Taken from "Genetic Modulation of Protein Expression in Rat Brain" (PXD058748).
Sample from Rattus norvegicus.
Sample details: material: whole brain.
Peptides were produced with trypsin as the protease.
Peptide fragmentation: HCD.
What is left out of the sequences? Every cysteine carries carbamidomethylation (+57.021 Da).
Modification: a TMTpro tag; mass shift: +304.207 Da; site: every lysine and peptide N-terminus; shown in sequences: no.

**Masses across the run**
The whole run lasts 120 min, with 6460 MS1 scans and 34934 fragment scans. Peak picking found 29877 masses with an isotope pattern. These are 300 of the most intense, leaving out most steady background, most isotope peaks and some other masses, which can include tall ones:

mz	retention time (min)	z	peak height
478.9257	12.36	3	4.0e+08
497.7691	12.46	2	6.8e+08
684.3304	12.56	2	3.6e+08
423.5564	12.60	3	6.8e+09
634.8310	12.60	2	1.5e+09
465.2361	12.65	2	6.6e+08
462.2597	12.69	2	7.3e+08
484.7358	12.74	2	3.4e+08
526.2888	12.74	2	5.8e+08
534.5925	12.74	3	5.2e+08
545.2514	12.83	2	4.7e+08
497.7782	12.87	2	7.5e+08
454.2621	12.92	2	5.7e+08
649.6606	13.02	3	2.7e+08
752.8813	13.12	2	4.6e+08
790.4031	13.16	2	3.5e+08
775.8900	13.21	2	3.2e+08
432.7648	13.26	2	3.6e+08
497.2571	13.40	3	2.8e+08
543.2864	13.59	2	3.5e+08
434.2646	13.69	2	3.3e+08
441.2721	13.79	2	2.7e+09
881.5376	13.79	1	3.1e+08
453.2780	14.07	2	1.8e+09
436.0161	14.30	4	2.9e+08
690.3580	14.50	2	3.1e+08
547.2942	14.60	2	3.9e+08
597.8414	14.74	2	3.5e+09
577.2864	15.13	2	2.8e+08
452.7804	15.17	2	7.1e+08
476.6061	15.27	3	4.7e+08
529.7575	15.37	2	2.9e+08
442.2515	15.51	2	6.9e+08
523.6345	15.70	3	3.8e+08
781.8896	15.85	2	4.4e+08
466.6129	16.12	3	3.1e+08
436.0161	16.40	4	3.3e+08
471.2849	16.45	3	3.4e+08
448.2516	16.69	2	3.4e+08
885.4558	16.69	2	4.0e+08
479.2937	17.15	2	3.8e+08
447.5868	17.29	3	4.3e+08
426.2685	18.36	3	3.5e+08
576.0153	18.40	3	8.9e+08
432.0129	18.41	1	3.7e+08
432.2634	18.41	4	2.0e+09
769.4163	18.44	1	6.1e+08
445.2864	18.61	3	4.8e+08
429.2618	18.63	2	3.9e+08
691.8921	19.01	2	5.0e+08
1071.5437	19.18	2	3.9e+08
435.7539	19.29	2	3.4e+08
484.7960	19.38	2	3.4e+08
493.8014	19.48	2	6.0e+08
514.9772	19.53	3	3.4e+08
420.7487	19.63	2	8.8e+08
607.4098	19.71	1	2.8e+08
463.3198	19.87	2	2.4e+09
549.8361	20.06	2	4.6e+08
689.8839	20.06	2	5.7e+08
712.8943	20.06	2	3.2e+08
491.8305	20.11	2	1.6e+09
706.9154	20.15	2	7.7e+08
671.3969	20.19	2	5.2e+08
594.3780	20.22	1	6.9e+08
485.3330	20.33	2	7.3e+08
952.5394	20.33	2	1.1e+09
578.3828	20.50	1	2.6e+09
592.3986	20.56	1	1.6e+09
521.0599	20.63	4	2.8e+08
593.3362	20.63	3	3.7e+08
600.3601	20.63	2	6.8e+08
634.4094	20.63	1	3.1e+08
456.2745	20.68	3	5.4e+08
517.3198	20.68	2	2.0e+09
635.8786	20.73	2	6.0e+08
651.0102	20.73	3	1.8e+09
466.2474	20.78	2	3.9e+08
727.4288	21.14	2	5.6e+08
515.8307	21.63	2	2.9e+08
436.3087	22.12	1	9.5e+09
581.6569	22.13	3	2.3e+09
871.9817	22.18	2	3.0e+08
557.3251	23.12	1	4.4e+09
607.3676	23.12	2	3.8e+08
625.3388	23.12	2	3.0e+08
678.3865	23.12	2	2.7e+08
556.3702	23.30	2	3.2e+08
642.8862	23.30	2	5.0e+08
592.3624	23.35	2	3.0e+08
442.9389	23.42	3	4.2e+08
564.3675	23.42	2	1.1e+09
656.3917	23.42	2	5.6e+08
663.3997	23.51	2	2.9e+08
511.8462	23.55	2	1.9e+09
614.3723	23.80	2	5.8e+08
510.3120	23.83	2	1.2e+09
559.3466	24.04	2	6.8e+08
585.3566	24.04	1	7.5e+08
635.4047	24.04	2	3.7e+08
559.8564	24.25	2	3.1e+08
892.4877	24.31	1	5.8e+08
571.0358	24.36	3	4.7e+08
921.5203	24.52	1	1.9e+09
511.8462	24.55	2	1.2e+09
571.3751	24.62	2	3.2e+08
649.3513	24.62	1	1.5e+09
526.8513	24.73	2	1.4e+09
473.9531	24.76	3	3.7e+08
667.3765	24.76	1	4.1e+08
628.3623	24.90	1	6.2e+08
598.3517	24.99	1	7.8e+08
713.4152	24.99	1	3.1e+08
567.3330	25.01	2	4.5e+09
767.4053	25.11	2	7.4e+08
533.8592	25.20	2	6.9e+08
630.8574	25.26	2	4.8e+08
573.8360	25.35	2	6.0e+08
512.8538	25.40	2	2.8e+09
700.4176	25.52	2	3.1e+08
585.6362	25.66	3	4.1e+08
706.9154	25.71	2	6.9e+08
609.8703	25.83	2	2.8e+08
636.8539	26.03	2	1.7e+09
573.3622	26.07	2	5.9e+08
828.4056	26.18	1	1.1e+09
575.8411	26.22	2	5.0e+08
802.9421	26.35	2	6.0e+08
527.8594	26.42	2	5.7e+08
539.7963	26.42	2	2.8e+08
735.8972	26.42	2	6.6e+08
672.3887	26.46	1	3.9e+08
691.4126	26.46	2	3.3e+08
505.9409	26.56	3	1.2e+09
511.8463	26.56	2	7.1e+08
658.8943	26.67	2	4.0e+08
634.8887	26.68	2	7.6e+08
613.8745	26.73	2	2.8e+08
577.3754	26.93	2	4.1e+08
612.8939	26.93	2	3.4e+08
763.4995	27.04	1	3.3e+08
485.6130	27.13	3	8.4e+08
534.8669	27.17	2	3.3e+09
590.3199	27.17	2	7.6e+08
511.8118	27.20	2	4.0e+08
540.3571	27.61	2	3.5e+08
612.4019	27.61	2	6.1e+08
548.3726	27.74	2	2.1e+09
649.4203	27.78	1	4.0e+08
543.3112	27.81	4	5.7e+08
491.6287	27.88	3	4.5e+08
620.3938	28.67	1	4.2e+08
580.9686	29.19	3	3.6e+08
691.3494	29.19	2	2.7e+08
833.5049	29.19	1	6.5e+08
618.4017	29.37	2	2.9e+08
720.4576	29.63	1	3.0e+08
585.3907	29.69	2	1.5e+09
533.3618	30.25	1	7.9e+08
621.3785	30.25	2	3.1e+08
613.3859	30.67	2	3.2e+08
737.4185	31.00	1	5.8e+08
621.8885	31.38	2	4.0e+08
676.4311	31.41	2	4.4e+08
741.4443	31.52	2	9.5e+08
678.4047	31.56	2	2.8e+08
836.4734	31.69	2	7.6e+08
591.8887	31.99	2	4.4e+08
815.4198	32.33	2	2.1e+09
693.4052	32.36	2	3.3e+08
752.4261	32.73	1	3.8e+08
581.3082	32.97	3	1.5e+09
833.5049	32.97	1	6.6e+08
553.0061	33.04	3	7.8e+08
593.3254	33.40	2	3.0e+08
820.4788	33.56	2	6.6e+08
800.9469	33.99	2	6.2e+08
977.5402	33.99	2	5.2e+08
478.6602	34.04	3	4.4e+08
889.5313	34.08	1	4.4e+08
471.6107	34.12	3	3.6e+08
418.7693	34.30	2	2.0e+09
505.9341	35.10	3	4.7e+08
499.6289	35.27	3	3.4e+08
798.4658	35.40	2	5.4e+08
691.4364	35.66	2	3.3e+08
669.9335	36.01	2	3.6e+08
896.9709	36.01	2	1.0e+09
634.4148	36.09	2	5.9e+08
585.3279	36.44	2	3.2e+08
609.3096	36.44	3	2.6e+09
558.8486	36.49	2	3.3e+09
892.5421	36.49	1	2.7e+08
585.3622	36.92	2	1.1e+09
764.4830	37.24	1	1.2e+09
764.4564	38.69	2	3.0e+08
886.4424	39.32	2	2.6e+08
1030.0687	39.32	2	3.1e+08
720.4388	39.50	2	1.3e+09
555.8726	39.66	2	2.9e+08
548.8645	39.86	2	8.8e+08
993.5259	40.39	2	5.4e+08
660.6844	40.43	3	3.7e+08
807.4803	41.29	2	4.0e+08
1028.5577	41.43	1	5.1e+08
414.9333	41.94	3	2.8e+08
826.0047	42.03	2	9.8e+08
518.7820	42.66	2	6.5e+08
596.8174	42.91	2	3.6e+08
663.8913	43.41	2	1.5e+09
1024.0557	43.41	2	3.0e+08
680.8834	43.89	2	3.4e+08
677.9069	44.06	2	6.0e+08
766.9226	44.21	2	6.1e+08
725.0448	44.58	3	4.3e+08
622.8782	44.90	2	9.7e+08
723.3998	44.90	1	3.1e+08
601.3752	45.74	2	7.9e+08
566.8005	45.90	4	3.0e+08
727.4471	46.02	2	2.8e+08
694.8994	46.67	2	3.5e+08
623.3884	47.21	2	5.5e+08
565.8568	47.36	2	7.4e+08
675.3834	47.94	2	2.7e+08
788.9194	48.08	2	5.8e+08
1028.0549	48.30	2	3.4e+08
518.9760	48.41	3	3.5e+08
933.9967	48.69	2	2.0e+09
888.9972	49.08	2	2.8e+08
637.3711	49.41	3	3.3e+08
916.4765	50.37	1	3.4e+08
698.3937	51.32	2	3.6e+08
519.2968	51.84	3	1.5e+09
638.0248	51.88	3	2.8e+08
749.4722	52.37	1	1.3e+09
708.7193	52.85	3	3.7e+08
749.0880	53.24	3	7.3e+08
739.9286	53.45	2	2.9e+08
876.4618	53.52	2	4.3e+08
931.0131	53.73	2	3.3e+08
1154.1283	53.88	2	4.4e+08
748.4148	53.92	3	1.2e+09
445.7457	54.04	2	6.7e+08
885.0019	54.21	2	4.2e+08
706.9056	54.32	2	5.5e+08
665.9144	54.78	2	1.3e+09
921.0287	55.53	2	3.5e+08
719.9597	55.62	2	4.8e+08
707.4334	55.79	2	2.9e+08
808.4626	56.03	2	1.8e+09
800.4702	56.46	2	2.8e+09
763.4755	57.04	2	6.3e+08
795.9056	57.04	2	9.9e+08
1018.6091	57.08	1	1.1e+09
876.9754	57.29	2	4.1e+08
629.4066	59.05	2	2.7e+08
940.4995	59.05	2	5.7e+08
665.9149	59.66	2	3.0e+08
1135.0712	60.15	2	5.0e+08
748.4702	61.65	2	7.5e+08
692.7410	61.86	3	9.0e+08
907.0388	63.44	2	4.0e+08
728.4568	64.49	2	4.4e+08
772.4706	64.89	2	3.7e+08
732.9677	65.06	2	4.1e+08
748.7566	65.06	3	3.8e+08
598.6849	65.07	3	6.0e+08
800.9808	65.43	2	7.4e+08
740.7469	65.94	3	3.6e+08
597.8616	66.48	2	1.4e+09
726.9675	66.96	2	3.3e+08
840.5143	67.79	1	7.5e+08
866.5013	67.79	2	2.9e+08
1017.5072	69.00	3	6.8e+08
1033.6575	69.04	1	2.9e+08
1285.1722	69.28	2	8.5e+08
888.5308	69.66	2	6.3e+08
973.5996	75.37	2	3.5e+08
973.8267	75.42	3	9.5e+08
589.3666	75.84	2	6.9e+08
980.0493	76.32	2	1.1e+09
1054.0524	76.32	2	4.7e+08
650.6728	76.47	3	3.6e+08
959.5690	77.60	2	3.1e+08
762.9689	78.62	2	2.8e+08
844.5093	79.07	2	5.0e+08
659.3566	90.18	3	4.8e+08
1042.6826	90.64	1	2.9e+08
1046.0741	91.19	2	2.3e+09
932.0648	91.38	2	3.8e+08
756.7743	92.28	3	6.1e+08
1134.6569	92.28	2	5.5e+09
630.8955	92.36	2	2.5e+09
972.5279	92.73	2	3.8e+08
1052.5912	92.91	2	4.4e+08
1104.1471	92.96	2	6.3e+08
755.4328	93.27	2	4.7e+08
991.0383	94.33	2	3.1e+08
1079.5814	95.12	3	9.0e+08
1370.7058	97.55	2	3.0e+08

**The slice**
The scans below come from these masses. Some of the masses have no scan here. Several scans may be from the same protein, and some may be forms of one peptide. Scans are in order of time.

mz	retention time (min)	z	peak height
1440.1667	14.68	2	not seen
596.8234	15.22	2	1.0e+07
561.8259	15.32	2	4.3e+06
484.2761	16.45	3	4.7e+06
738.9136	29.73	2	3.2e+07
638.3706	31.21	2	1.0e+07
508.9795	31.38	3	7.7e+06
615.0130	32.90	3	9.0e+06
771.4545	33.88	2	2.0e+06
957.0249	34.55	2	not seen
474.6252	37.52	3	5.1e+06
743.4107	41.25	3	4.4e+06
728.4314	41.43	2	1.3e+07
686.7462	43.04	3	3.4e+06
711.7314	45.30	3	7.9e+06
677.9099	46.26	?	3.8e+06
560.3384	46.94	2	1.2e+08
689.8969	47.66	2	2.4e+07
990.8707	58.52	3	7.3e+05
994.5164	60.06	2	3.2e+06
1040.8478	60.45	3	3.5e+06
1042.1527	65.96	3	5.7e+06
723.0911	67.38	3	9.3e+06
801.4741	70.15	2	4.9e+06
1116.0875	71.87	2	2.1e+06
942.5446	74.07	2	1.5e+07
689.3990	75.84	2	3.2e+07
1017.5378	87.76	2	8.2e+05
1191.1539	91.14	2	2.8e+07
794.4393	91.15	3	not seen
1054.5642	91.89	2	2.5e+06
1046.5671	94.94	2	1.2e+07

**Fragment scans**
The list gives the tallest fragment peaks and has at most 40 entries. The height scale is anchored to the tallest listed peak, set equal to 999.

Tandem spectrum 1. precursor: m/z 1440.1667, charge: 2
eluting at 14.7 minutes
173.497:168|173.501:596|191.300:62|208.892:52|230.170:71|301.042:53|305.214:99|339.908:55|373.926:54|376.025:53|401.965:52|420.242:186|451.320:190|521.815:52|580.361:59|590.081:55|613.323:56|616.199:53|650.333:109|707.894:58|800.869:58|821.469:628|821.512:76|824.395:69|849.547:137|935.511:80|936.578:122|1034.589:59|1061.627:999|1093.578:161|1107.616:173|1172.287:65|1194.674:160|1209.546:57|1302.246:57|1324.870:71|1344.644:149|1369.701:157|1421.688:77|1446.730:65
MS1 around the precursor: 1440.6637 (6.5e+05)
Explained peaks:
y1 +K	451.32
y2 +E	580.36
y5 +PGS	821.47
y6 +N	935.51
y8 +AS	1093.58
b1 +D	420.24
b3 +TE	650.33
b5 +SS	824.40
cleaved tag	305.21
Assignment: DTESSSENTTDNNSASNPGSEK
Reliability: high
From: Trinucleotide repeat containing adaptor 6B (Tnrc6b, A0A0G2K6R0)

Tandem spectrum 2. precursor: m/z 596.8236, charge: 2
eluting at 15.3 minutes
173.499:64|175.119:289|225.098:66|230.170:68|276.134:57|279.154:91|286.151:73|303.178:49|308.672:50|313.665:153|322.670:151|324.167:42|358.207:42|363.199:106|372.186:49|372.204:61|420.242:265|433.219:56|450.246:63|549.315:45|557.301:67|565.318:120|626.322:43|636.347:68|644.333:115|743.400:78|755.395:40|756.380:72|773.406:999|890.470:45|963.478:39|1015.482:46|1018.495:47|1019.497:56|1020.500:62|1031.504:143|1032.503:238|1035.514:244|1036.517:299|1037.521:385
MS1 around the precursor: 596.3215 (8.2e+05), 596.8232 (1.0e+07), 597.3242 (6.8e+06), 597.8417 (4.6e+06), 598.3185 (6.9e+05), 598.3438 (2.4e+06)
Explained peaks:
y1 +R	175.12
y2 +Q	303.18
y3 +F	450.25
y4 +V	549.32
y5 +S	636.35
y6 +H	773.41
b1 +D	420.24
b2 +H	557.30
b3 +S	644.33
b4 +V	743.40
b4(2+)	372.20
b5 +F	890.47
y2-NH3	286.15
y3-NH3	433.22
y6-H2O	755.40
y6-NH3	756.38
b3-H2O	626.32
b4-H2O(2+)	363.20
int(HS)	225.10
int(FQ)	276.13
int(HSV)	324.17
Assignment: DHSVFQR
Reliability: very high
From: DnaJ (Hsp40) homolog, subfamily A, member 4 (Dnaja4, Q4QR73)

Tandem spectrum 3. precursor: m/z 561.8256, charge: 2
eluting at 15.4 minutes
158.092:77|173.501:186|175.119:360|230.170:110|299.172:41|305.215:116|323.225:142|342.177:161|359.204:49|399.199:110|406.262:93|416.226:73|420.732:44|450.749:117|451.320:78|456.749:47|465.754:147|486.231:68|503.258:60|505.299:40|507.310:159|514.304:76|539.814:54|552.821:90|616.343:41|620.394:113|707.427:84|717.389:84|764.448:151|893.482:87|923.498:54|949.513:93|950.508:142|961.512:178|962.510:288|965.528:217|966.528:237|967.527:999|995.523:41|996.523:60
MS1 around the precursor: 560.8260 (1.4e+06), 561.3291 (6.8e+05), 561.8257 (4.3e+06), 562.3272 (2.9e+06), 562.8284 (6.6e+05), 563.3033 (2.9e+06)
Explained peaks:
y1 +R	175.12
y3 +PS	359.20
y4 +G	416.23
y5 +S	503.26
y6 +I	616.34
y7 +T	717.39
b1 +T	406.26
b2 +T	507.31
b3 +I	620.39
b4 +S	707.43
b5 +G	764.45
y1-NH3	158.09
y3-NH3	342.18
y4-NH3	399.20
y5-NH3	486.23
p-H2O(2+)	552.82
cleaved tag	305.22
Assignment: TTISGPSR
Reliability: very high
From: Dehydrogenase/reductase 13 (Dhrs13, A0ABK0LED0)

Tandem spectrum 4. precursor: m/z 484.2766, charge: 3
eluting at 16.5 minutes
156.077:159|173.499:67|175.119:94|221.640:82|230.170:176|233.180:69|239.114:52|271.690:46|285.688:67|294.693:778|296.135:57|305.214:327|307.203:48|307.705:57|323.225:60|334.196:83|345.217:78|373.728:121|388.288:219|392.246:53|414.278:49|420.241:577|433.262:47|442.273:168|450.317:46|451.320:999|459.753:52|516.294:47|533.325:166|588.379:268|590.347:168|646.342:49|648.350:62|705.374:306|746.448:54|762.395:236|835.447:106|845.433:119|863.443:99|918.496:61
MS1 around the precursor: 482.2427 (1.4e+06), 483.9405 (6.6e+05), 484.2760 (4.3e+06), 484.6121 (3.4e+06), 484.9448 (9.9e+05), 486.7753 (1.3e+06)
Explained peaks:
y1 +K	451.32
y2 +H	588.38
y2(2+)	294.69
y3(2+) +T	345.22
y4 +G	746.45
y4(2+)	373.73
y6 +GD	918.50
y6(2+)	459.75
y7(2+) +I	516.29
b1 +D	420.24
b2 +I	533.33
b3 +G	590.35
b4 +D	705.37
b5 +G	762.40
b6 +T	863.44
b6-H2O	845.43
a1	392.25
a6	835.45
int(TH)	239.11
int(GTH)	296.14
cleaved tag	305.21
Assignment: DIGDGTHK
Reliability: very high
From: Semaphorin-4G (Sema4g, A6JHH1)

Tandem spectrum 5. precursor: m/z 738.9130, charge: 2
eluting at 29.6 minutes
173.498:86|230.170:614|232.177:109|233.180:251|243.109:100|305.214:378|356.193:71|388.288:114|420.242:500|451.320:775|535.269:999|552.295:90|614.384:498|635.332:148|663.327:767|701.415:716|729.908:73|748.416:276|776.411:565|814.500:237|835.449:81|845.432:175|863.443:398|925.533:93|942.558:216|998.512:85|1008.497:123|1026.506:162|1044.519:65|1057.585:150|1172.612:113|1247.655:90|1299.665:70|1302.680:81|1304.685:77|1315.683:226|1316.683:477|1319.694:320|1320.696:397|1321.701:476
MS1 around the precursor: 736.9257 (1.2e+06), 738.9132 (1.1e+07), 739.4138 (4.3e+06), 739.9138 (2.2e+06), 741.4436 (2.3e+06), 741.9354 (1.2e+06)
Explained peaks:
y1 +K	451.32
y2 +Y	614.38
y3 +S	701.42
y4 +L	814.50
y5 +Q	942.56
y6 +D	1057.59
b1 +D	420.24
b2 +D	535.27
b3 +Q	663.33
b4 +L	776.41
b5 +S	863.44
b6 +Y	1026.51
y5-NH3	925.53
b5-H2O	845.43
b6-H2O	1008.50
a3	635.33
a4	748.42
a5	835.45
a6	998.51
p-H2O(2+)	729.91
cleaved tag	305.21
Assignment: DDQLSYK
Reliability: very high
From: Calcium uptake protein 3, mitochondrial (Micu3, A0A8I6A2H6)

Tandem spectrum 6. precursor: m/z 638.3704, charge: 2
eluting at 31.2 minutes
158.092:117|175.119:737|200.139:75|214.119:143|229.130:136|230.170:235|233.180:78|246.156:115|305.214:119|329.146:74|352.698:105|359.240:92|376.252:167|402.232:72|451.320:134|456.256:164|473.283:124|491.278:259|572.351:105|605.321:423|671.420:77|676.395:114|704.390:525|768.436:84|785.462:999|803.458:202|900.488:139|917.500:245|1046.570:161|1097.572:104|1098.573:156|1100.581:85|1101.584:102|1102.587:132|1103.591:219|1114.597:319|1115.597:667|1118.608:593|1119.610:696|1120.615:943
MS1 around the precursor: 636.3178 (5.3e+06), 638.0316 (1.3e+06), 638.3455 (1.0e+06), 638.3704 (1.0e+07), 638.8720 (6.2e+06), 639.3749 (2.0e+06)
Explained peaks:
y1 +R	175.12
y2 +A	246.16
y3 +I	359.24
y4 +N	473.28
y5 +V	572.35
y6 +V	671.42
y7 +N	785.46
y8 +D	900.49
b1 +A	376.25
b2 +D	491.28
b3 +N	605.32
b4 +V	704.39
b5 +V	803.46
b6 +N	917.50
y1-NH3	158.09
y2-NH3	229.13
y4-NH3	456.26
y7-NH3	768.44
a4	676.40
int(NV)	214.12
int(DNV)	329.15
cleaved tag	305.21
Assignment: ADNVVNIAR
Reliability: very high
From: Nucleoporin 205 (Nup205, A0A8I5ZJ67)

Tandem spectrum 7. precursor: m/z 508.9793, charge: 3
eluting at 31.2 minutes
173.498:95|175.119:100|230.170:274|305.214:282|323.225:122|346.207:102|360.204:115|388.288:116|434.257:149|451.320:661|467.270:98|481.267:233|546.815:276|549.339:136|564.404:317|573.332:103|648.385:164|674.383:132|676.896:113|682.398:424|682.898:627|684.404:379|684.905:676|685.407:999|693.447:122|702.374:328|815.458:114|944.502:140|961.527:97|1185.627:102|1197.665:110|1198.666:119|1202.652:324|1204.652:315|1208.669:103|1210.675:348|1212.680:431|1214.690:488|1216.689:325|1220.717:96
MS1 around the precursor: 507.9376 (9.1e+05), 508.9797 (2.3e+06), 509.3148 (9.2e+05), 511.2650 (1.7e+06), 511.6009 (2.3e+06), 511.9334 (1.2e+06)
Explained peaks:
y1 +K	451.32
y2 +I	564.40
y3 +E	693.45
b1 +E	434.26
b3(2+) +RE	360.20
b5 +LE	961.53
b5(2+)	481.27
b2-NH3	573.33
b3-NH3	702.37
b4-NH3	815.46
b5-NH3	944.50
cleaved tag	305.21
Assignment: ERELEIK
Reliability: moderate
Alternatives: ERELELK [very low]
Mass alone cannot separate the I and L versions.
From: Thyroid hormone receptor interactor 11 (Trip11, A0A8I5ZKA2)

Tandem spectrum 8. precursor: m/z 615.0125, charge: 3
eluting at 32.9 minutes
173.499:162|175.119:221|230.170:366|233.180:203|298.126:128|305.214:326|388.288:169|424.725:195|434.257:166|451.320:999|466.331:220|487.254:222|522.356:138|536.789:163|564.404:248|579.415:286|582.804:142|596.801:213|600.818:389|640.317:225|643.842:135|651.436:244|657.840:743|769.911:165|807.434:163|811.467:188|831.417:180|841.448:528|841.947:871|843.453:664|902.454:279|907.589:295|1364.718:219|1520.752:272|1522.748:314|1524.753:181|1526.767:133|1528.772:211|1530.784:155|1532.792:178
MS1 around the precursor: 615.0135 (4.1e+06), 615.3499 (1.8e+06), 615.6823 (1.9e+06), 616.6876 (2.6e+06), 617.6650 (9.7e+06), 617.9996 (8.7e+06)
Explained peaks:
y1 +K	451.32
y2 +L	564.40
y3 +S	651.44
y4 +C	811.47
b1 +E	434.26
b4(2+) +REE	424.73
b7(2+) +ALC	596.80
b8(2+) +S	640.32
b4-NH3	831.42
b5-NH3	902.45
cleaved tag	305.21
Assignment: EREEALCSLK
Reliability: very high
From: A-kinase anchoring protein 9 (Akap9, A0A0G2K548)

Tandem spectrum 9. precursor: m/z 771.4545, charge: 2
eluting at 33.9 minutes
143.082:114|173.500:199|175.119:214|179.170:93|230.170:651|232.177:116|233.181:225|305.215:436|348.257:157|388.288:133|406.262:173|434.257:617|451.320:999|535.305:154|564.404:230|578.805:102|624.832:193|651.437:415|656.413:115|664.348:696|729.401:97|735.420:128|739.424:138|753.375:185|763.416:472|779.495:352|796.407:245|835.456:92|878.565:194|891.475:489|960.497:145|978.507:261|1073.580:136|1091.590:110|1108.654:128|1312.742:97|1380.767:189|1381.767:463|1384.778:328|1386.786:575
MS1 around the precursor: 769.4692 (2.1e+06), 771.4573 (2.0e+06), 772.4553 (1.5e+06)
Explained peaks:
y1 +K	451.32
y2 +L	564.40
y3 +S	651.44
y4 +Q	779.50
y5 +V	878.57
y7 +TE	1108.65
b1 +E	434.26
b2 +T	535.31
b3 +E	664.35
b4 +V	763.42
b5 +Q	891.48
b6 +S	978.51
b7 +L	1091.59
b6-H2O	960.50
b7-H2O	1073.58
a1	406.26
a4	735.42
cleaved tag	305.22
Assignment: ETEVQSLK
Reliability: very high
From: Thyroid hormone receptor interactor 11 (Trip11, A0A8I5ZKA2)

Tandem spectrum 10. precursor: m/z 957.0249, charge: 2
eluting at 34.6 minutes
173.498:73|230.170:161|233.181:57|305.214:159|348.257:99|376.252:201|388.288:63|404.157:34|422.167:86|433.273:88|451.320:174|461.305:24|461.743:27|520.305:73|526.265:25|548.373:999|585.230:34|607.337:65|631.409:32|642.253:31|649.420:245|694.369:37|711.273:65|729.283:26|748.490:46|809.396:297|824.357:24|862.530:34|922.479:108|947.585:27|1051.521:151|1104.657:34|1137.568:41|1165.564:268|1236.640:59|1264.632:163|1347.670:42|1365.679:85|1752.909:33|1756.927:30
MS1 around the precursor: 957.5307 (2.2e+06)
Explained peaks:
y1 +K	451.32
y2 +P	548.37
y3 +T	649.42
y4 +V	748.49
y5 +N	862.53
y7 +LE	1104.66
b1 +A	376.25
b2 +G	433.27
b3 +S	520.31
b4 +S	607.34
b5 +S	694.37
b6 +D	809.40
b7 +L	922.48
b8 +E	1051.52
b9 +N	1165.56
b10 +V	1264.63
b11 +T	1365.68
y3-H2O	631.41
b11-H2O	1347.67
a1	348.26
a9	1137.57
a10	1236.64
cleaved tag	305.21
Assignment: AGSSSDLENVTPK
Reliability: very high
From: Synaptotagmin-4 (Syt4, P50232)

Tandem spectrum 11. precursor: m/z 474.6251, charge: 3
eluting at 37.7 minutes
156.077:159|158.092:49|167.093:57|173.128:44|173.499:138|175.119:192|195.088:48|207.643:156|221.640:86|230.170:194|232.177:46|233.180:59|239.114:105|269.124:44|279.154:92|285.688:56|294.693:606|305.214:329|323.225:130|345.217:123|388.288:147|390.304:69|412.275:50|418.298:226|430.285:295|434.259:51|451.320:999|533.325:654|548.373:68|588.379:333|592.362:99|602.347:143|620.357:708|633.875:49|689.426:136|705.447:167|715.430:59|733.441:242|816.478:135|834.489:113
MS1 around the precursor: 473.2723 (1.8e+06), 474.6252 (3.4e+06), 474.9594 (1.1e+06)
Explained peaks:
y1 +K	451.32
y2 +H	588.38
y2(2+)	294.69
y3 +T	689.43
y3(2+)	345.22
b1 +L	418.30
b2 +D	533.33
b3 +S	620.36
b4 +L	733.44
b5 +T	834.49
b3-H2O	602.35
b4-H2O	715.43
b5-H2O	816.48
a1	390.30
a3	592.36
a4	705.45
int(TH)	239.11
cleaved tag	305.21
Assignment: LDSLTHK
Reliability: very high
From: Chloride channel CLIC-like protein 1 (Clcc1, Q9WU61)

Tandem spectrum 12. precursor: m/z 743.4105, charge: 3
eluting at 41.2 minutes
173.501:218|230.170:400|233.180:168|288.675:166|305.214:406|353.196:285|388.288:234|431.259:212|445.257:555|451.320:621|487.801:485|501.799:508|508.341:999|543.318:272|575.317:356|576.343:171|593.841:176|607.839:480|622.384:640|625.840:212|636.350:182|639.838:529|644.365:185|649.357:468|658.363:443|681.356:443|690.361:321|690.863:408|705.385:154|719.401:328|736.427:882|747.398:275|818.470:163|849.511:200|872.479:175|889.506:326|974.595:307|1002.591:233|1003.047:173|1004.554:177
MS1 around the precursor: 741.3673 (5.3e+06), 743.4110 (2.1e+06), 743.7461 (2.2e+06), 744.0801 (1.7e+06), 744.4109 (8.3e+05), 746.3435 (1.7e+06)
Explained peaks:
y1 +K	451.32
y2 +G	508.34
y3 +N	622.38
y4 +N	736.43
y5 +I	849.51
b2 +RD	576.34
b2(2+)	288.68
b3 +E	705.39
b3(2+)	353.20
b4 +I	818.47
b5 +A	889.51
b5(2+)	445.26
b6 +I	1002.59
b6(2+)	501.80
b7(2+) +M[Oxidation]	575.32
b8(2+) +E	639.84
b9(2+) +T	690.36
y4-NH3	719.40
b5-NH3	872.48
b9-H2O(2+)	681.36
a6	974.60
cleaved tag	305.21
b9(2+) 13C	690.86
Assignment: RDEIAIM[Oxidation]ETINNGK
Reliability: very high
From: 4-trimethylaminobutyraldehyde dehydrogenase (Aldh9a1, Q9JLJ3)

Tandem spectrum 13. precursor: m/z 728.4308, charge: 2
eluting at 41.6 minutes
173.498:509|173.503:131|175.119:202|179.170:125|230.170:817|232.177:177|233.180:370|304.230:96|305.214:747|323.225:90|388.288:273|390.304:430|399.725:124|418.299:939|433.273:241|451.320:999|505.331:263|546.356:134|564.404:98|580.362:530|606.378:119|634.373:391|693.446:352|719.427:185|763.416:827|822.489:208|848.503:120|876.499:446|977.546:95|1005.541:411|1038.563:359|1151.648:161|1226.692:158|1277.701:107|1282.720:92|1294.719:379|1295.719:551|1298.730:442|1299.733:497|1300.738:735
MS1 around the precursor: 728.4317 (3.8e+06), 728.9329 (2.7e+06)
Explained peaks:
y1 +K	451.32
y2 +E	580.36
y3 +I	693.45
y4 +E	822.49
y6 +SE	1038.56
b1 +L	418.30
b2 +S	505.33
b3 +E	634.37
b4 +E	763.42
b5 +I	876.50
b6 +E	1005.54
a1	390.30
a3	606.38
a5	848.50
a6	977.55
p-H2O(2+)	719.43
cleaved tag	305.21
Assignment: LSEEIEK
Reliability: very high
From: A-kinase anchoring protein 9 (Akap9, A0A0G2K548)

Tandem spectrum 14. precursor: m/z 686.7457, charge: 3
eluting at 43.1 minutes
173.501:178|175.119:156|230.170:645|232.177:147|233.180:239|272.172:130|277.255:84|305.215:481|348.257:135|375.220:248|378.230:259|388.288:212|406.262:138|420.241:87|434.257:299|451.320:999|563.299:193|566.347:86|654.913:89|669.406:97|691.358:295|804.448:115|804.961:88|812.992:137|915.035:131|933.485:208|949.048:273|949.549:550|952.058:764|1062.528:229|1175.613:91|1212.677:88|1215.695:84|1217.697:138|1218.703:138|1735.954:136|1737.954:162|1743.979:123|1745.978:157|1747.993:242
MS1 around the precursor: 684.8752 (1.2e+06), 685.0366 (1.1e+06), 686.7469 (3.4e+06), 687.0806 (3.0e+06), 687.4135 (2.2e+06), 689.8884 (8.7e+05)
Explained peaks:
y1 +K	451.32
y8(2+)	812.99
b1 +E	434.26
b2 +E	563.30
b3 +Q	691.36
b4 +I	804.45
b5 +E	933.49
b6 +E	1062.53
b7 +L	1175.61
a1	406.26
cleaved tag	305.22
Assignment: EEQIEELKK
Reliability: very high
From: Thyroid hormone receptor interactor 11 (Trip11, A0A8I5ZKA2)

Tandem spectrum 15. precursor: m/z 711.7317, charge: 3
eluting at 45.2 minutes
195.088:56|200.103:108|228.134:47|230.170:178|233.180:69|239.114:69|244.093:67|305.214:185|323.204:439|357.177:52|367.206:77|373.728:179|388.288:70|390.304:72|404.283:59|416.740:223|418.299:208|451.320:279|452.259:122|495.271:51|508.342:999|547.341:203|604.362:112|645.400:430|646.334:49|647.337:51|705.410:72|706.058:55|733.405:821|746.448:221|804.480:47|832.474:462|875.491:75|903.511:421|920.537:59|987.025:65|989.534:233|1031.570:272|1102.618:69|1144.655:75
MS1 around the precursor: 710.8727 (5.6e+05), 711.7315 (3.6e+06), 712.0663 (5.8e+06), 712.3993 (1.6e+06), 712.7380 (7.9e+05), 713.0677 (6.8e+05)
Explained peaks:
y1 +K	451.32
y2 +G	508.34
y3 +H	645.40
y3(2+)	323.20
y4 +T	746.45
y4(2+)	373.73
y5 +E	875.49
y6 +N	989.53
y6(2+)	495.27
y7 +L	1102.62
b1 +L	418.30
b2 +E	547.34
b3 +G	604.36
b4 +E	733.41
b5 +V	832.47
b6 +A	903.51
b7 +Q	1031.57
b8 +L	1144.66
a1	390.30
a4	705.41
a5	804.48
p-NH3(3+)	706.06
int(HG)	195.09
int(AQ)	200.10
int(LN)	228.13
int(TH)	239.11
int(NE)	244.09
int(LNE)	357.18
cleaved tag	305.21
Assignment: LEGEVAQLNETHGK
Reliability: very high
From: Family with sequence similarity 184, member A (Fam184a, A0A8I5ZS46)

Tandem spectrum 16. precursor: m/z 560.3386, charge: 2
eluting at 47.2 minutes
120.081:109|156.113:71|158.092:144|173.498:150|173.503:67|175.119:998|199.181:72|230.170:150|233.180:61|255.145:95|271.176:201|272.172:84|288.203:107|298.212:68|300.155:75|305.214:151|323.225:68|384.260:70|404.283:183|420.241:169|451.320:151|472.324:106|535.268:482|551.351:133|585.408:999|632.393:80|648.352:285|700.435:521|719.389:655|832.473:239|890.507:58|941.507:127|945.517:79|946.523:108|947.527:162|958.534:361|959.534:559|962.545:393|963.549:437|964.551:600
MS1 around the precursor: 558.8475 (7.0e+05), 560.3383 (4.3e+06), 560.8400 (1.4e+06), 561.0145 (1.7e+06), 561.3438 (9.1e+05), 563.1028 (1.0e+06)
Explained peaks:
y1 +R	175.12
y2 +L	288.20
y4 +AL	472.32
y5 +I	585.41
y6 +D	700.44
b1 +D	420.24
b2 +D	535.27
b3 +I	648.35
b4 +A	719.39
b5 +L	832.47
y1-NH3	158.09
y2-NH3	271.18
y3-NH3	384.26
int(IAL)	298.21
int(DIA)	300.16
cleaved tag	305.21
Assignment: DDIALLR
Reliability: moderate
Alternatives: DDIALIR [very low]
Mass alone cannot separate the I and L versions.
From: Early endosome antigen 1 (Eea1, A0A8I6AIN6)

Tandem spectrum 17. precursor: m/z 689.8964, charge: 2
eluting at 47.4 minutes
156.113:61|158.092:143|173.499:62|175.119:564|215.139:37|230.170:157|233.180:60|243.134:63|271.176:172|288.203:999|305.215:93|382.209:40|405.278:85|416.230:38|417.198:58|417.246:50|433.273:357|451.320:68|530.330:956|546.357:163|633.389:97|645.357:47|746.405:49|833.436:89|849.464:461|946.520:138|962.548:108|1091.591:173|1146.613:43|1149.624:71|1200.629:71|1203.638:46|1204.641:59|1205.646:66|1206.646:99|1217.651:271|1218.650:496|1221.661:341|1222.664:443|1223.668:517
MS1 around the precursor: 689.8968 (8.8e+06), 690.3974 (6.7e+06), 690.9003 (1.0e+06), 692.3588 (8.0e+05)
Explained peaks:
y1 +R	175.12
y2 +L	288.20
y3 +E	417.25
y4 +L	530.33
y5 +D	645.36
y6 +T	746.41
y7 +S	833.44
y8 +L	946.52
b1 +Q	433.27
b2 +L	546.36
b3 +S	633.39
b5 +TD	849.46
b6 +L	962.55
b7 +E	1091.59
y1-NH3	158.09
y2-NH3	271.18
a1	405.28
int(LE-CO)	215.14
int(LE)	243.13
int(LSTD)	417.20
cleaved tag	305.22
Assignment: QLSTDLELR
Reliability: very high
From: Early endosome antigen 1 (Eea1, A0A8I6AIN6)

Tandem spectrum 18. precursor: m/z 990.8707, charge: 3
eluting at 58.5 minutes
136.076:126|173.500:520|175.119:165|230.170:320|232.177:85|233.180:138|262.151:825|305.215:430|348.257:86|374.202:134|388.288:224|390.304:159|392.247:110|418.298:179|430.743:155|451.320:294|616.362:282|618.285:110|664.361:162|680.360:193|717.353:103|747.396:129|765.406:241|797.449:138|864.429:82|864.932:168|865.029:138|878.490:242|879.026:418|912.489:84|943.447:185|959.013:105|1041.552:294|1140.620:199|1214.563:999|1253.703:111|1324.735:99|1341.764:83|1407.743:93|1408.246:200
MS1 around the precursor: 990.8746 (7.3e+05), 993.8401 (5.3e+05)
Explained peaks:
y1 +R	175.12
y2 +S	262.15
y6	618.29
y7 +V	717.35
y9 +PE	943.45
y12 +PSS	1214.56
b1 +S	392.25
b5	664.36
b6 +T	765.41
b7 +L	878.49
b8 +Y	1041.55
b9 +V	1140.62
b10 +L	1253.70
b11 +A	1324.74
b12(2+) +K	879.03
b6-H2O	747.40
imm(Y)	136.08
cleaved tag	305.22
Assignment: SGGGTTLYVLAKPSSPEVSGPDSR
Reliability: very high
From: Tyrosine-protein phosphatase non-receptor type substrate 1 (Sirpa, P97710)

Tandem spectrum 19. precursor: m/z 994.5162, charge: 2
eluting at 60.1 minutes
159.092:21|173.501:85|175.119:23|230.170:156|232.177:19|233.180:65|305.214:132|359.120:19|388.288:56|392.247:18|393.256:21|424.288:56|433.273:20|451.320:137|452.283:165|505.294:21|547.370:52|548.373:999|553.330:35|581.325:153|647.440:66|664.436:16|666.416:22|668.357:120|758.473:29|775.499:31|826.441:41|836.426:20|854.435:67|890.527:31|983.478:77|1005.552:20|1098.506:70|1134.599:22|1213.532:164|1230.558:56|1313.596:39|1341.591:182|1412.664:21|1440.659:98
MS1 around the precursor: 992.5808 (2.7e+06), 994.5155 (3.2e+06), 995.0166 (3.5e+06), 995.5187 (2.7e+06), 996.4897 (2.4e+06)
Explained peaks:
y1 +K	451.32
y2 +P	548.37
y3 +V	647.44
y4 +Q	775.50
y5 +D	890.53
y6 +D	1005.55
y7 +E	1134.60
b1 +F	452.28
b2 +E	581.33
b3 +S	668.36
b4 +W	854.44
b5 +E	983.48
b6 +D	1098.51
b7 +D	1213.53
b8 +Q	1341.59
b9 +V	1440.66
y4-NH3	758.47
b4-H2O	836.43
a1	424.29
a2	553.33
a4	826.44
a8	1313.60
a9	1412.66
int(DDQ)	359.12
imm(W)	159.09
cleaved tag	305.21
Assignment: FESWEDDQVPK
Reliability: very high
From: a variant or close relative of Neurobeachin (Nbea, A0A8I6AB61)

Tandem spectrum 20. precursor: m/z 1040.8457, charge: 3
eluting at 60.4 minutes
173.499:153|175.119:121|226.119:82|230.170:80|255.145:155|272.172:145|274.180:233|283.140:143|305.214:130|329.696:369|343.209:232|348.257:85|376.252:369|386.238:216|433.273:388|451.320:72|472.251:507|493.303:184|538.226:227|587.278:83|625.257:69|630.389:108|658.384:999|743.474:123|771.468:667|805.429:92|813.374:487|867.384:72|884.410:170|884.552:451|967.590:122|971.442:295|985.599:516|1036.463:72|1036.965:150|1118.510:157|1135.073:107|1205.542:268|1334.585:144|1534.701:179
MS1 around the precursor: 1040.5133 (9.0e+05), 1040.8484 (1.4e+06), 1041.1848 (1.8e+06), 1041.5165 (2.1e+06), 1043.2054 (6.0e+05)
Explained peaks:
y1 +R	175.12
y2 +P	272.17
y3 +A	343.21
y4 +E	472.25
y5 +D	587.28
y7 +PE	813.37
y8 +A	884.41
y9 +S	971.44
y10 +F	1118.51
y11 +S	1205.54
y12 +E	1334.59
y14 +SL	1534.70
b1 +A	376.25
b2 +G	433.27
b4 +PQ	658.38
b5 +L	771.47
b6 +L	884.55
b7 +T	985.60
y2-NH3	255.15
y8-NH3	867.38
b7-H2O	967.59
a1	348.26
a4	630.39
a5	743.47
int(PQ)	226.12
int(GPQ)	283.14
cleaved tag	305.21
Assignment: AGPQLLTPGQM[Oxidation]GDSLESFSAPEDEAPR
Reliability: very high
From: Phosphatase and actin regulator 2 (Phactr2, P62025)

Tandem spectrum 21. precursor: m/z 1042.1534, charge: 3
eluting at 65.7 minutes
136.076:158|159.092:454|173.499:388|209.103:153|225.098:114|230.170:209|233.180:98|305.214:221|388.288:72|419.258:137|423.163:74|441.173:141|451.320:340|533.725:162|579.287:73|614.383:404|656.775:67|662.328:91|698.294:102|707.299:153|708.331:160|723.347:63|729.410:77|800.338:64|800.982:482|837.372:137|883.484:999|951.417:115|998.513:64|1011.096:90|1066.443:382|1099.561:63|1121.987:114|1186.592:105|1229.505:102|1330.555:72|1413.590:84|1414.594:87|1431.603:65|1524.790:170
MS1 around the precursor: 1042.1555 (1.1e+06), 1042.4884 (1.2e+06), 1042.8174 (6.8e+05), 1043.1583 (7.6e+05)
Explained peaks:
y1 +K	451.32
y2 +Y	614.38
y3 +D	729.41
y5 +PG	883.48
y6 +D	998.51
y7 +T	1099.56
y8 +S	1186.59
y9(2+) +H	662.33
b1 +N	419.26
b2 +C	579.29
b3 +E	708.33
b4 +E	837.37
b5 +N	951.42
b6 +D	1066.44
b7 +Y	1229.51
b8 +T	1330.56
b9 +T	1431.60
b9-H2O	1413.59
int(AH)	209.10
int(HS)	225.10
int(HSTD)	441.17
imm(Y)	136.08
imm(W)	159.09
cleaved tag	305.21
b9-H2O 13C	1414.59
Assignment: NCEENDYTTWLAHSTDPGDYK
Reliability: very high
From: Sortilin (Sort1, O54861)

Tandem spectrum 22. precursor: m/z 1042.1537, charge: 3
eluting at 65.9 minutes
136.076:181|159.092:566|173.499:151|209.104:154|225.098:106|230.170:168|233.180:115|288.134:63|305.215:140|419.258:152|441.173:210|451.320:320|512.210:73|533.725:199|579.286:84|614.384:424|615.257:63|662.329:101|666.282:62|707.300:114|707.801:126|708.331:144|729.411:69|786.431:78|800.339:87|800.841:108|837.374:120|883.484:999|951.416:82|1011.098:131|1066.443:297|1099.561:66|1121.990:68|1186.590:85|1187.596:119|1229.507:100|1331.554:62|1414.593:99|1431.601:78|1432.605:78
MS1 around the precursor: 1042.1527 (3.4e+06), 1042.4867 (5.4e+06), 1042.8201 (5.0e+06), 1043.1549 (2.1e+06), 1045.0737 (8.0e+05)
The same precursor as scan 21 and at about the same time. The peaks in common include that scan's b9, y1, y2, y3, y5, y7, y8 and y9(2+).
Explained peaks:
y1 +K	451.32
y2 +Y	614.38
y3 +D	729.41
y4 +G	786.43
y5 +P	883.48
y7 +TD	1099.56
y8 +S	1186.59
y9(2+) +H	662.33
b1 +N	419.26
b2 +C	579.29
b3 +E	708.33
b4 +E	837.37
b5 +N	951.42
b6 +D	1066.44
b7 +Y	1229.51
b9 +TT	1431.60
int(AH)	209.10
int(HS)	225.10
int(TW)	288.13
int(HSTD)	441.17
imm(Y)	136.08
imm(W)	159.09
cleaved tag	305.22
y8 13C	1187.60
b9 13C	1432.61
Assignment: NCEENDYTTWLAHSTDPGDYK
Reliability: very high
From: Sortilin (Sort1, O54861)

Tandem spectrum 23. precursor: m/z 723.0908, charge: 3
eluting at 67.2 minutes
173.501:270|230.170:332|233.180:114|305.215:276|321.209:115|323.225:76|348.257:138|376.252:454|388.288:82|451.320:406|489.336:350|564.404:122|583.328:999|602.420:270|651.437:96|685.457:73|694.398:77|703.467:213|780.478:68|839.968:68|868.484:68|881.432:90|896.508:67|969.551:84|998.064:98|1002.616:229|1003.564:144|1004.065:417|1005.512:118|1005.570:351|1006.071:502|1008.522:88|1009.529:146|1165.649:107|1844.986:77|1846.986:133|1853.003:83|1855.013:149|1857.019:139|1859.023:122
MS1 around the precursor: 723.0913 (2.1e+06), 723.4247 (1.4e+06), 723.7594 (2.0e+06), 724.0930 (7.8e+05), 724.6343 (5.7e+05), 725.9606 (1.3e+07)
Explained peaks:
y1 +K	451.32
y2 +L	564.40
y3 +S	651.44
y4 +E	780.48
y8	1165.65
y8(2+)	583.33
y13(2+)	839.97
y14(2+) +L	896.51
b1 +A	376.25
b2 +L	489.34
b3 +L	602.42
b4 +T	703.47
b7 +LAD	1002.62
b11(2+)	694.40
b4-H2O	685.46
a1	348.26
cleaved tag	305.22
Assignment: ALLTLADGGRDESLK
Reliability: very high
From: Annexin A3 (Anxa3, P14669)

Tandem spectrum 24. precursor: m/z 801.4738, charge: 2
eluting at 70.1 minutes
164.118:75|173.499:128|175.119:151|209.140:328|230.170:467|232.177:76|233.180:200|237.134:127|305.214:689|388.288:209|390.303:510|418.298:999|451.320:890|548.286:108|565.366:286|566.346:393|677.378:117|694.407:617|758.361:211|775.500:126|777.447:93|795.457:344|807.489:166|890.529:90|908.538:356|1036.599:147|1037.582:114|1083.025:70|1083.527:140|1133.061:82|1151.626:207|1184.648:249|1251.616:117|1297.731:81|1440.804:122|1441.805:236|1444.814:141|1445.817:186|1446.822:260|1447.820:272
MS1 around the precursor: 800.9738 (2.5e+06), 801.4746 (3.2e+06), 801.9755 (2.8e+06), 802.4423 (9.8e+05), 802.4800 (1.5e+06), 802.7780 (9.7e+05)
Explained peaks:
y1 +K	451.32
y2 +D	566.35
y4 +LQ	807.49
y6 +ET	1037.58
y7 +F	1184.65
b1 +I	418.30
b2 +F	565.37
b3 +E	694.41
b4 +T	795.46
b5 +L	908.54
b6 +Q	1036.60
b7 +D	1151.63
y3-NH3	677.38
b4-H2O	777.45
b5-H2O	890.53
a1	390.30
cleaved tag	305.21
Assignment: IFETLQDK
Reliability: very high
From: Tuftelin-interacting protein 11 (Tfip11, Q5U2Y6)

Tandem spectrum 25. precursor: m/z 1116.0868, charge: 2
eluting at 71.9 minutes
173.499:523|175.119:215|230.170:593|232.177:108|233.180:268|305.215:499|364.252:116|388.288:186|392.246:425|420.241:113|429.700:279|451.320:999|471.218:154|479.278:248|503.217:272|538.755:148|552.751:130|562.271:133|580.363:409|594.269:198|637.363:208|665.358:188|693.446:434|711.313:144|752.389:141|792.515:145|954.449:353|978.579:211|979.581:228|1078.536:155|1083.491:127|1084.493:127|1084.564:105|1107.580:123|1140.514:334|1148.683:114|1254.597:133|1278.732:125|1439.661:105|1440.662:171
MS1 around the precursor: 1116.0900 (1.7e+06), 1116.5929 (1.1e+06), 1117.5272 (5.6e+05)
Explained peaks:
y1 +K	451.32
y2 +E	580.36
y3 +L	693.45
y4 +V	792.52
y6 +GE	978.58
y8 +GI	1148.68
b1 +S	392.25
b2 +S	479.28
b3 +W	665.36
b4 +S	752.39
b6 +SD	954.45
b7 +E	1083.49
b8 +G	1140.51
b11 +IGE	1439.66
a1	364.25
a3	637.36
p-NH3(2+)	1107.58
cleaved tag	305.22
y6 13C	979.58
b7 13C	1084.49
b11 13C	1440.66
Assignment: SSWSSDEGIGEVLEK
Reliability: very high
From: Transmembrane protein 94 (Tmem94, A0A8I6AA40)

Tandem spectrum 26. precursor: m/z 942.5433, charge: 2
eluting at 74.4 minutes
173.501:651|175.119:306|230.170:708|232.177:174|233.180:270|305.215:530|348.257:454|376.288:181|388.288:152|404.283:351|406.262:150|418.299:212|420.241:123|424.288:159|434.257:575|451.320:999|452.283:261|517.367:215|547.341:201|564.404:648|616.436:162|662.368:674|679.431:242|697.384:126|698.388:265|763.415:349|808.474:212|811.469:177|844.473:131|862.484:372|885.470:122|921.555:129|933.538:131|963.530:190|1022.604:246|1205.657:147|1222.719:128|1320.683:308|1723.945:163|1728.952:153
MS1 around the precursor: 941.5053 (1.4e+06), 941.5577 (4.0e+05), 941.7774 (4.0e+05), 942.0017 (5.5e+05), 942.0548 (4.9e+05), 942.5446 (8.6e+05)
Explained peaks:
y1 +K	451.32
y2 +I	564.40
y3 +D	679.43
y4 +E	808.47
y5 +L	921.56
y6 +T	1022.60
y8 +TV	1222.72
b1 +E	434.26
b2 +L	547.34
b3 +D	662.37
b4 +T	763.42
b5 +V	862.48
b6 +T	963.53
b8 +LE	1205.66
b9 +D	1320.68
b5-H2O	844.47
a1	406.26
p-H2O(2+)	933.54
cleaved tag	305.22
Assignment: ELDTVTLEDIK
Reliability: very high
From: 26S proteasome non-ATPase regulatory subunit 3 (Psmd3, A6HIT6)

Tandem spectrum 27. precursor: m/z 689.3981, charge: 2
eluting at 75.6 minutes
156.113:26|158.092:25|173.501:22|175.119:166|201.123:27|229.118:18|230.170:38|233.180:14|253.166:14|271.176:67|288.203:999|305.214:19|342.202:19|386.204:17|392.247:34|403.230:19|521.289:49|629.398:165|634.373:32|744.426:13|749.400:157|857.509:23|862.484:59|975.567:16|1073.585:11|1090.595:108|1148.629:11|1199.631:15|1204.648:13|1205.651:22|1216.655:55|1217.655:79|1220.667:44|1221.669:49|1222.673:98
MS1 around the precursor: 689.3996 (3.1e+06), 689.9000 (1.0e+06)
Explained peaks:
y1 +R	175.12
y2 +I	288.20
y3 +D	403.23
y5 +LL	629.40
y6 +D	744.43
y7 +I	857.51
b1 +S	392.25
b2 +E	521.29
b3 +I	634.37
b4 +D	749.40
b5 +L	862.48
b6 +L	975.57
b7 +D	1090.60
y1-NH3	158.09
y2-NH3	271.18
y3-NH3	386.20
int(ID-CO)	201.12
int(ID)	229.12
int(IDL)	342.20
cleaved tag	305.21
Assignment: SEIDLLDIR
Reliability: moderate
Alternatives: SELDLLDIR [very low]
Mass alone cannot separate the I and L versions.
From: Annexin A3 (Anxa3, P14669)

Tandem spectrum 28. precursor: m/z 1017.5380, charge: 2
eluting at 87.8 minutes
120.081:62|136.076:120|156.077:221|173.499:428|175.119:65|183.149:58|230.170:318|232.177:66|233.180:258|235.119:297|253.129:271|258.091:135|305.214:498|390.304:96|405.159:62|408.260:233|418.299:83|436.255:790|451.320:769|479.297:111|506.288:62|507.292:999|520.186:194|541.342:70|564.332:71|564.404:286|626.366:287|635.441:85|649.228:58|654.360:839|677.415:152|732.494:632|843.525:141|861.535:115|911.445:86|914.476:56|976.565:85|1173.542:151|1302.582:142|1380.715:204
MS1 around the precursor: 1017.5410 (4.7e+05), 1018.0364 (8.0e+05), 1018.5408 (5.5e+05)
Explained peaks:
y1 +K	451.32
y2 +L	564.40
y3 +A	635.44
y4 +P	732.49
y5 +E	861.54
y6 +D	976.57
y9 +PCF	1380.72
b1 +M	436.26
b2 +A	507.29
b3 +F	654.36
b5 +PC	911.45
b7 +FD	1173.54
b8 +E	1302.58
y5-H2O	843.53
a1	408.26
a2	479.30
a3	626.37
int(PC)	258.09
int(FPC)	405.16
int(PCFD)	520.19
int(PCFDE)	649.23
imm(F)	120.08
cleaved tag	305.21
Assignment: MAFPCFDEPALK
Reliability: very high
From: Endoplasmic reticulum aminopeptidase 1 (Erap1, Q9JJ22)

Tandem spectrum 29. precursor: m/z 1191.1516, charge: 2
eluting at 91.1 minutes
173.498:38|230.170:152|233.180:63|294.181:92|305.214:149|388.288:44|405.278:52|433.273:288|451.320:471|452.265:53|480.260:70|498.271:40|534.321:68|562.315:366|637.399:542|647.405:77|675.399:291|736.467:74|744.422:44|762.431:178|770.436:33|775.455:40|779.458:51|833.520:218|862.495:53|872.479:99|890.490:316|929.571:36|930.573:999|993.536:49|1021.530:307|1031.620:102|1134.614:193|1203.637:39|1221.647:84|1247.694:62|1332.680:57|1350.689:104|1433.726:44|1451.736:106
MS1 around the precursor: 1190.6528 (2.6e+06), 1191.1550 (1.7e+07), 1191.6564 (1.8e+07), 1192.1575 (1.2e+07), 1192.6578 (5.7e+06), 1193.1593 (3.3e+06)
Explained peaks:
y1 +K	451.32
y2 +W	637.40
y3 +V	736.47
y4 +P	833.52
y5 +P	930.57
y6 +T	1031.62
y8 +SE	1247.69
b1 +Q	433.27
b2 +E	562.32
b3 +L	675.40
b4 +S	762.43
b5 +Q	890.49
b6 +M	1021.53
b7 +L	1134.61
b8 +S	1221.65
b9 +E	1350.69
b10 +T	1451.74
b4-H2O	744.42
b5-H2O	872.48
b8-H2O	1203.64
b9-H2O	1332.68
b10-H2O	1433.73
a1	405.28
a2	534.32
a3	647.41
a5	862.50
a6	993.54
int(PPV)	294.18
int(PPVW)	480.26
cleaved tag	305.21
Assignment: QELSQMLSETPPVWK
Reliability: very high
From: Calcium uptake protein 3, mitochondrial (Micu3, A0A8I6A2H6)

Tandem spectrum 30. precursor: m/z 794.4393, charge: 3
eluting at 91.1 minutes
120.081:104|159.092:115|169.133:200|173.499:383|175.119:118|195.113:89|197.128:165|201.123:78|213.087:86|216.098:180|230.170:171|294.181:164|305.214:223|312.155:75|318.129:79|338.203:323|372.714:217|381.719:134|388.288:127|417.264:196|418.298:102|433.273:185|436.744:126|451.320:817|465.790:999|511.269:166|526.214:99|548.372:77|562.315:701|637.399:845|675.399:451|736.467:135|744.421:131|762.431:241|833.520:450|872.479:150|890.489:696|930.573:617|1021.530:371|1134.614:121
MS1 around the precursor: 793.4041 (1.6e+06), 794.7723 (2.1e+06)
Same neutral mass as scan 29, at another charge and at about the same time. The peaks in common include scan 29's b5, b6, b7, y1, y2, y3, y4 and y5.
Explained peaks:
y1 +K	451.32
y2 +W	637.40
y3 +V	736.47
y4 +P	833.52
y4(2+)	417.26
y5 +P	930.57
y5(2+)	465.79
b1 +Q	433.27
b2 +E	562.32
b3 +L	675.40
b4 +S	762.43
b5 +Q	890.49
b6 +M	1021.53
b7 +L	1134.61
b4-H2O	744.42
b5-H2O	872.48
int(PV-CO)	169.13
int(PP)	195.11
int(PV)	197.13
int(LS)	201.12
int(SQ)	216.10
int(PPV)	294.18
int(SET)	318.13
imm(W)	159.09
cleaved tag	305.21
Assignment: QELSQMLSETPPVWK
Reliability: very high
From: Calcium uptake protein 3, mitochondrial (Micu3, A0A8I6A2H6)

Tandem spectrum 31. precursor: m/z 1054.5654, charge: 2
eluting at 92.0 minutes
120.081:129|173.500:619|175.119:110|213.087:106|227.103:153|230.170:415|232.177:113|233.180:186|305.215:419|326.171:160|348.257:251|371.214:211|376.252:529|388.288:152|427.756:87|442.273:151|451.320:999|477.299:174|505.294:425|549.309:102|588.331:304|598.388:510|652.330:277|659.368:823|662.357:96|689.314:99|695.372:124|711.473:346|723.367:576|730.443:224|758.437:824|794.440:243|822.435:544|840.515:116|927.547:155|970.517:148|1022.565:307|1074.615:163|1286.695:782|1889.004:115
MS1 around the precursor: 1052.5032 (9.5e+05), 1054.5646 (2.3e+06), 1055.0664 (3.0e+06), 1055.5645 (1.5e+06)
Explained peaks:
y1 +K	451.32
y2 +F	598.39
y3 +L	711.47
y4 +E	840.52
y5 +S	927.55
y6 +F	1074.62
y8 +PD	1286.70
b1 +A	376.25
b2 +E	505.29
b3 +M[Oxidation]	652.33
b4 +A	723.37
b5 +V	822.44
b3-CH4SO	588.33
b4-CH4SO	659.37
b5-CH4SO	758.44
b7-CH4SO	970.52
a1	348.26
a2	477.30
a4	695.37
a5	794.44
p-CH4SO(2+)	1022.57
int(PD)	213.09
int(PDFSEL)	689.31
imm(F)	120.08
cleaved tag	305.22
Assignment: AEM[Oxidation]AVPDFSELFK
Reliability: very high
From: Endoplasmic reticulum transmembrane helix translocase (Atp13a1, A6KAB6)

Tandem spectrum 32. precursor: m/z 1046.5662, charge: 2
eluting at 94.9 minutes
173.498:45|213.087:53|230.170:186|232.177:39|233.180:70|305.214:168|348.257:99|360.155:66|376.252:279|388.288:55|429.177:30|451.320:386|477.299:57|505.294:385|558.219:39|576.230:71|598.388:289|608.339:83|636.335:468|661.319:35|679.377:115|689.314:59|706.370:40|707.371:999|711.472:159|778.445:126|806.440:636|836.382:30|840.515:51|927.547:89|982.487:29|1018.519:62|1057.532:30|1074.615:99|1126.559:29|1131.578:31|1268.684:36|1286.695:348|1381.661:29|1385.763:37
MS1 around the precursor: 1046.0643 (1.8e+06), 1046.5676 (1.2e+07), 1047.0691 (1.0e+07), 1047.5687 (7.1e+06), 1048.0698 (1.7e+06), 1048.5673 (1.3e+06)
Relative to scan 31, the neutral mass is about 16.00 Da lighter. The peaks in common include that scan's b2, y1, y2, y3, y4, y5, y6 and y8. Shifted by that mass: that scan's b3 to 636.34, b4 to 707.37, b5 to 806.44.
Explained peaks:
y1 +K	451.32
y2 +F	598.39
y3 +L	711.47
y4 +E	840.52
y5 +S	927.55
y6 +F	1074.62
y8 +PD	1286.70
y9 +V	1385.76
b1 +A	376.25
b2 +E	505.29
b3 +M	636.34
b4 +A	707.37
b5 +V	806.44
b7 +PD	1018.52
b10 +FSE	1381.66
y8-H2O	1268.68
a1	348.26
a2	477.30
a3	608.34
a4	679.38
a5	778.45
int(PD)	213.09
int(PDF)	360.16
int(PDFSE)	576.23
int(PDFSEL)	689.31
cleaved tag	305.21
Assignment: AEMAVPDFSELFK
Reliability: very high
From: Endoplasmic reticulum transmembrane helix translocase (Atp13a1, A6KAB6)

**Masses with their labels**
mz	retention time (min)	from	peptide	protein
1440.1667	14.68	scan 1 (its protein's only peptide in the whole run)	DTESSSENTTDNNSASNPGSEK	Tnrc6b (rests on one peptide)
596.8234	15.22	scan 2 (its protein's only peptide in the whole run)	DHSVFQR	Dnaja4 (rests on one peptide)
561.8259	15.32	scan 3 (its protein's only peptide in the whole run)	TTISGPSR	Dhrs13 (rests on one peptide)
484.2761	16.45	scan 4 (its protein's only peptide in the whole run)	DIGDGTHK	Sema4g (rests on one peptide)
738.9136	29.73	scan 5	DDQLSYK	Micu3
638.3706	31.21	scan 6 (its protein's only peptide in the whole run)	ADNVVNIAR	Nup205 (rests on one peptide)
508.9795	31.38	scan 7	ERELEIK (I or L uncertain)	Trip11
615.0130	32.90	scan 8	EREEALCSLK	Akap9
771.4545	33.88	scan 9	ETEVQSLK	Trip11
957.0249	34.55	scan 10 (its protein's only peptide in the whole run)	AGSSSDLENVTPK	Syt4 (rests on one peptide)
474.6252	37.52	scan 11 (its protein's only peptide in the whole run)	LDSLTHK	Clcc1 (rests on one peptide)
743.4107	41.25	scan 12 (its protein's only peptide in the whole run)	RDEIAIM[Oxidation]ETINNGK	Aldh9a1 (rests on one peptide)
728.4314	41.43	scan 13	LSEEIEK	Akap9
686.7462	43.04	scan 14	EEQIEELKK	Trip11
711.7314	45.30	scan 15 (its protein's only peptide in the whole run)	LEGEVAQLNETHGK	Fam184a (rests on one peptide)
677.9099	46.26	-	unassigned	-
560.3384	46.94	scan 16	DDIALLR (I or L uncertain)	Eea1
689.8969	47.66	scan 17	QLSTDLELR	Eea1
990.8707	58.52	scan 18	SGGGTTLYVLAKPSSPEVSGPDSR	Sirpa
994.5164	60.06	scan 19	FESWEDDQVPK	a variant or close relative of Nbea
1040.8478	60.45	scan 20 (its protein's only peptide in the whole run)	AGPQLLTPGQM[Oxidation]GDSLESFSAPEDEAPR	Phactr2 (rests on one peptide)
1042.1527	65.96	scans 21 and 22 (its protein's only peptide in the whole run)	NCEENDYTTWLAHSTDPGDYK	Sort1 (rests on one peptide)
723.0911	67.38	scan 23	ALLTLADGGRDESLK	Anxa3
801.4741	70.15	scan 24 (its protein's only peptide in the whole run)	IFETLQDK	Tfip11 (rests on one peptide)
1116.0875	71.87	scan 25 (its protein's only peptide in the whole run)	SSWSSDEGIGEVLEK	Tmem94 (rests on one peptide)
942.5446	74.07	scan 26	ELDTVTLEDIK	Psmd3
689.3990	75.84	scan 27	SEIDLLDIR (I or L uncertain)	Anxa3
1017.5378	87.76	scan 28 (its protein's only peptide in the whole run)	MAFPCFDEPALK	Erap1 (rests on one peptide)
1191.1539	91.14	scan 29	QELSQMLSETPPVWK	Micu3
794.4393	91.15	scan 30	QELSQMLSETPPVWK	Micu3
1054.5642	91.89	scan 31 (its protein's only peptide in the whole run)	AEM[Oxidation]AVPDFSELFK	Atp13a1 (rests on one peptide)
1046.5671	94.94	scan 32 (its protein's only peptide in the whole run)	AEMAVPDFSELFK	Atp13a1 (rests on one peptide)

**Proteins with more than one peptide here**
- Scans 5, 29 and 30: 2 peptides of Calcium uptake protein 3, mitochondrial (Micu3, A0A8I6A2H6). These scans cover residues 182-196 and 480-486 of its 523 residues.
- Scans 7, 9 and 14: 3 peptides of Thyroid hormone receptor interactor 11 (Trip11, A0A8I5ZKA2). These scans cover residues 611-618, 987-993 and 1704-1712 of its 1914 residues.
- Scans 8 and 13: 2 peptides of A-kinase anchoring protein 9 (Akap9, A0A0G2K548). These scans cover residues 813-819 and 1104-1113 of its 3847 residues.
- Scans 16 and 17: 2 peptides of Early endosome antigen 1 (Eea1, A0A8I6AIN6). These scans cover residues 230-236 and 905-913 of its 1558 residues.
- Scans 23 and 27: 2 peptides of Annexin A3 (Anxa3, P14669). These scans cover residues 156-170 and 281-289 of its 324 residues.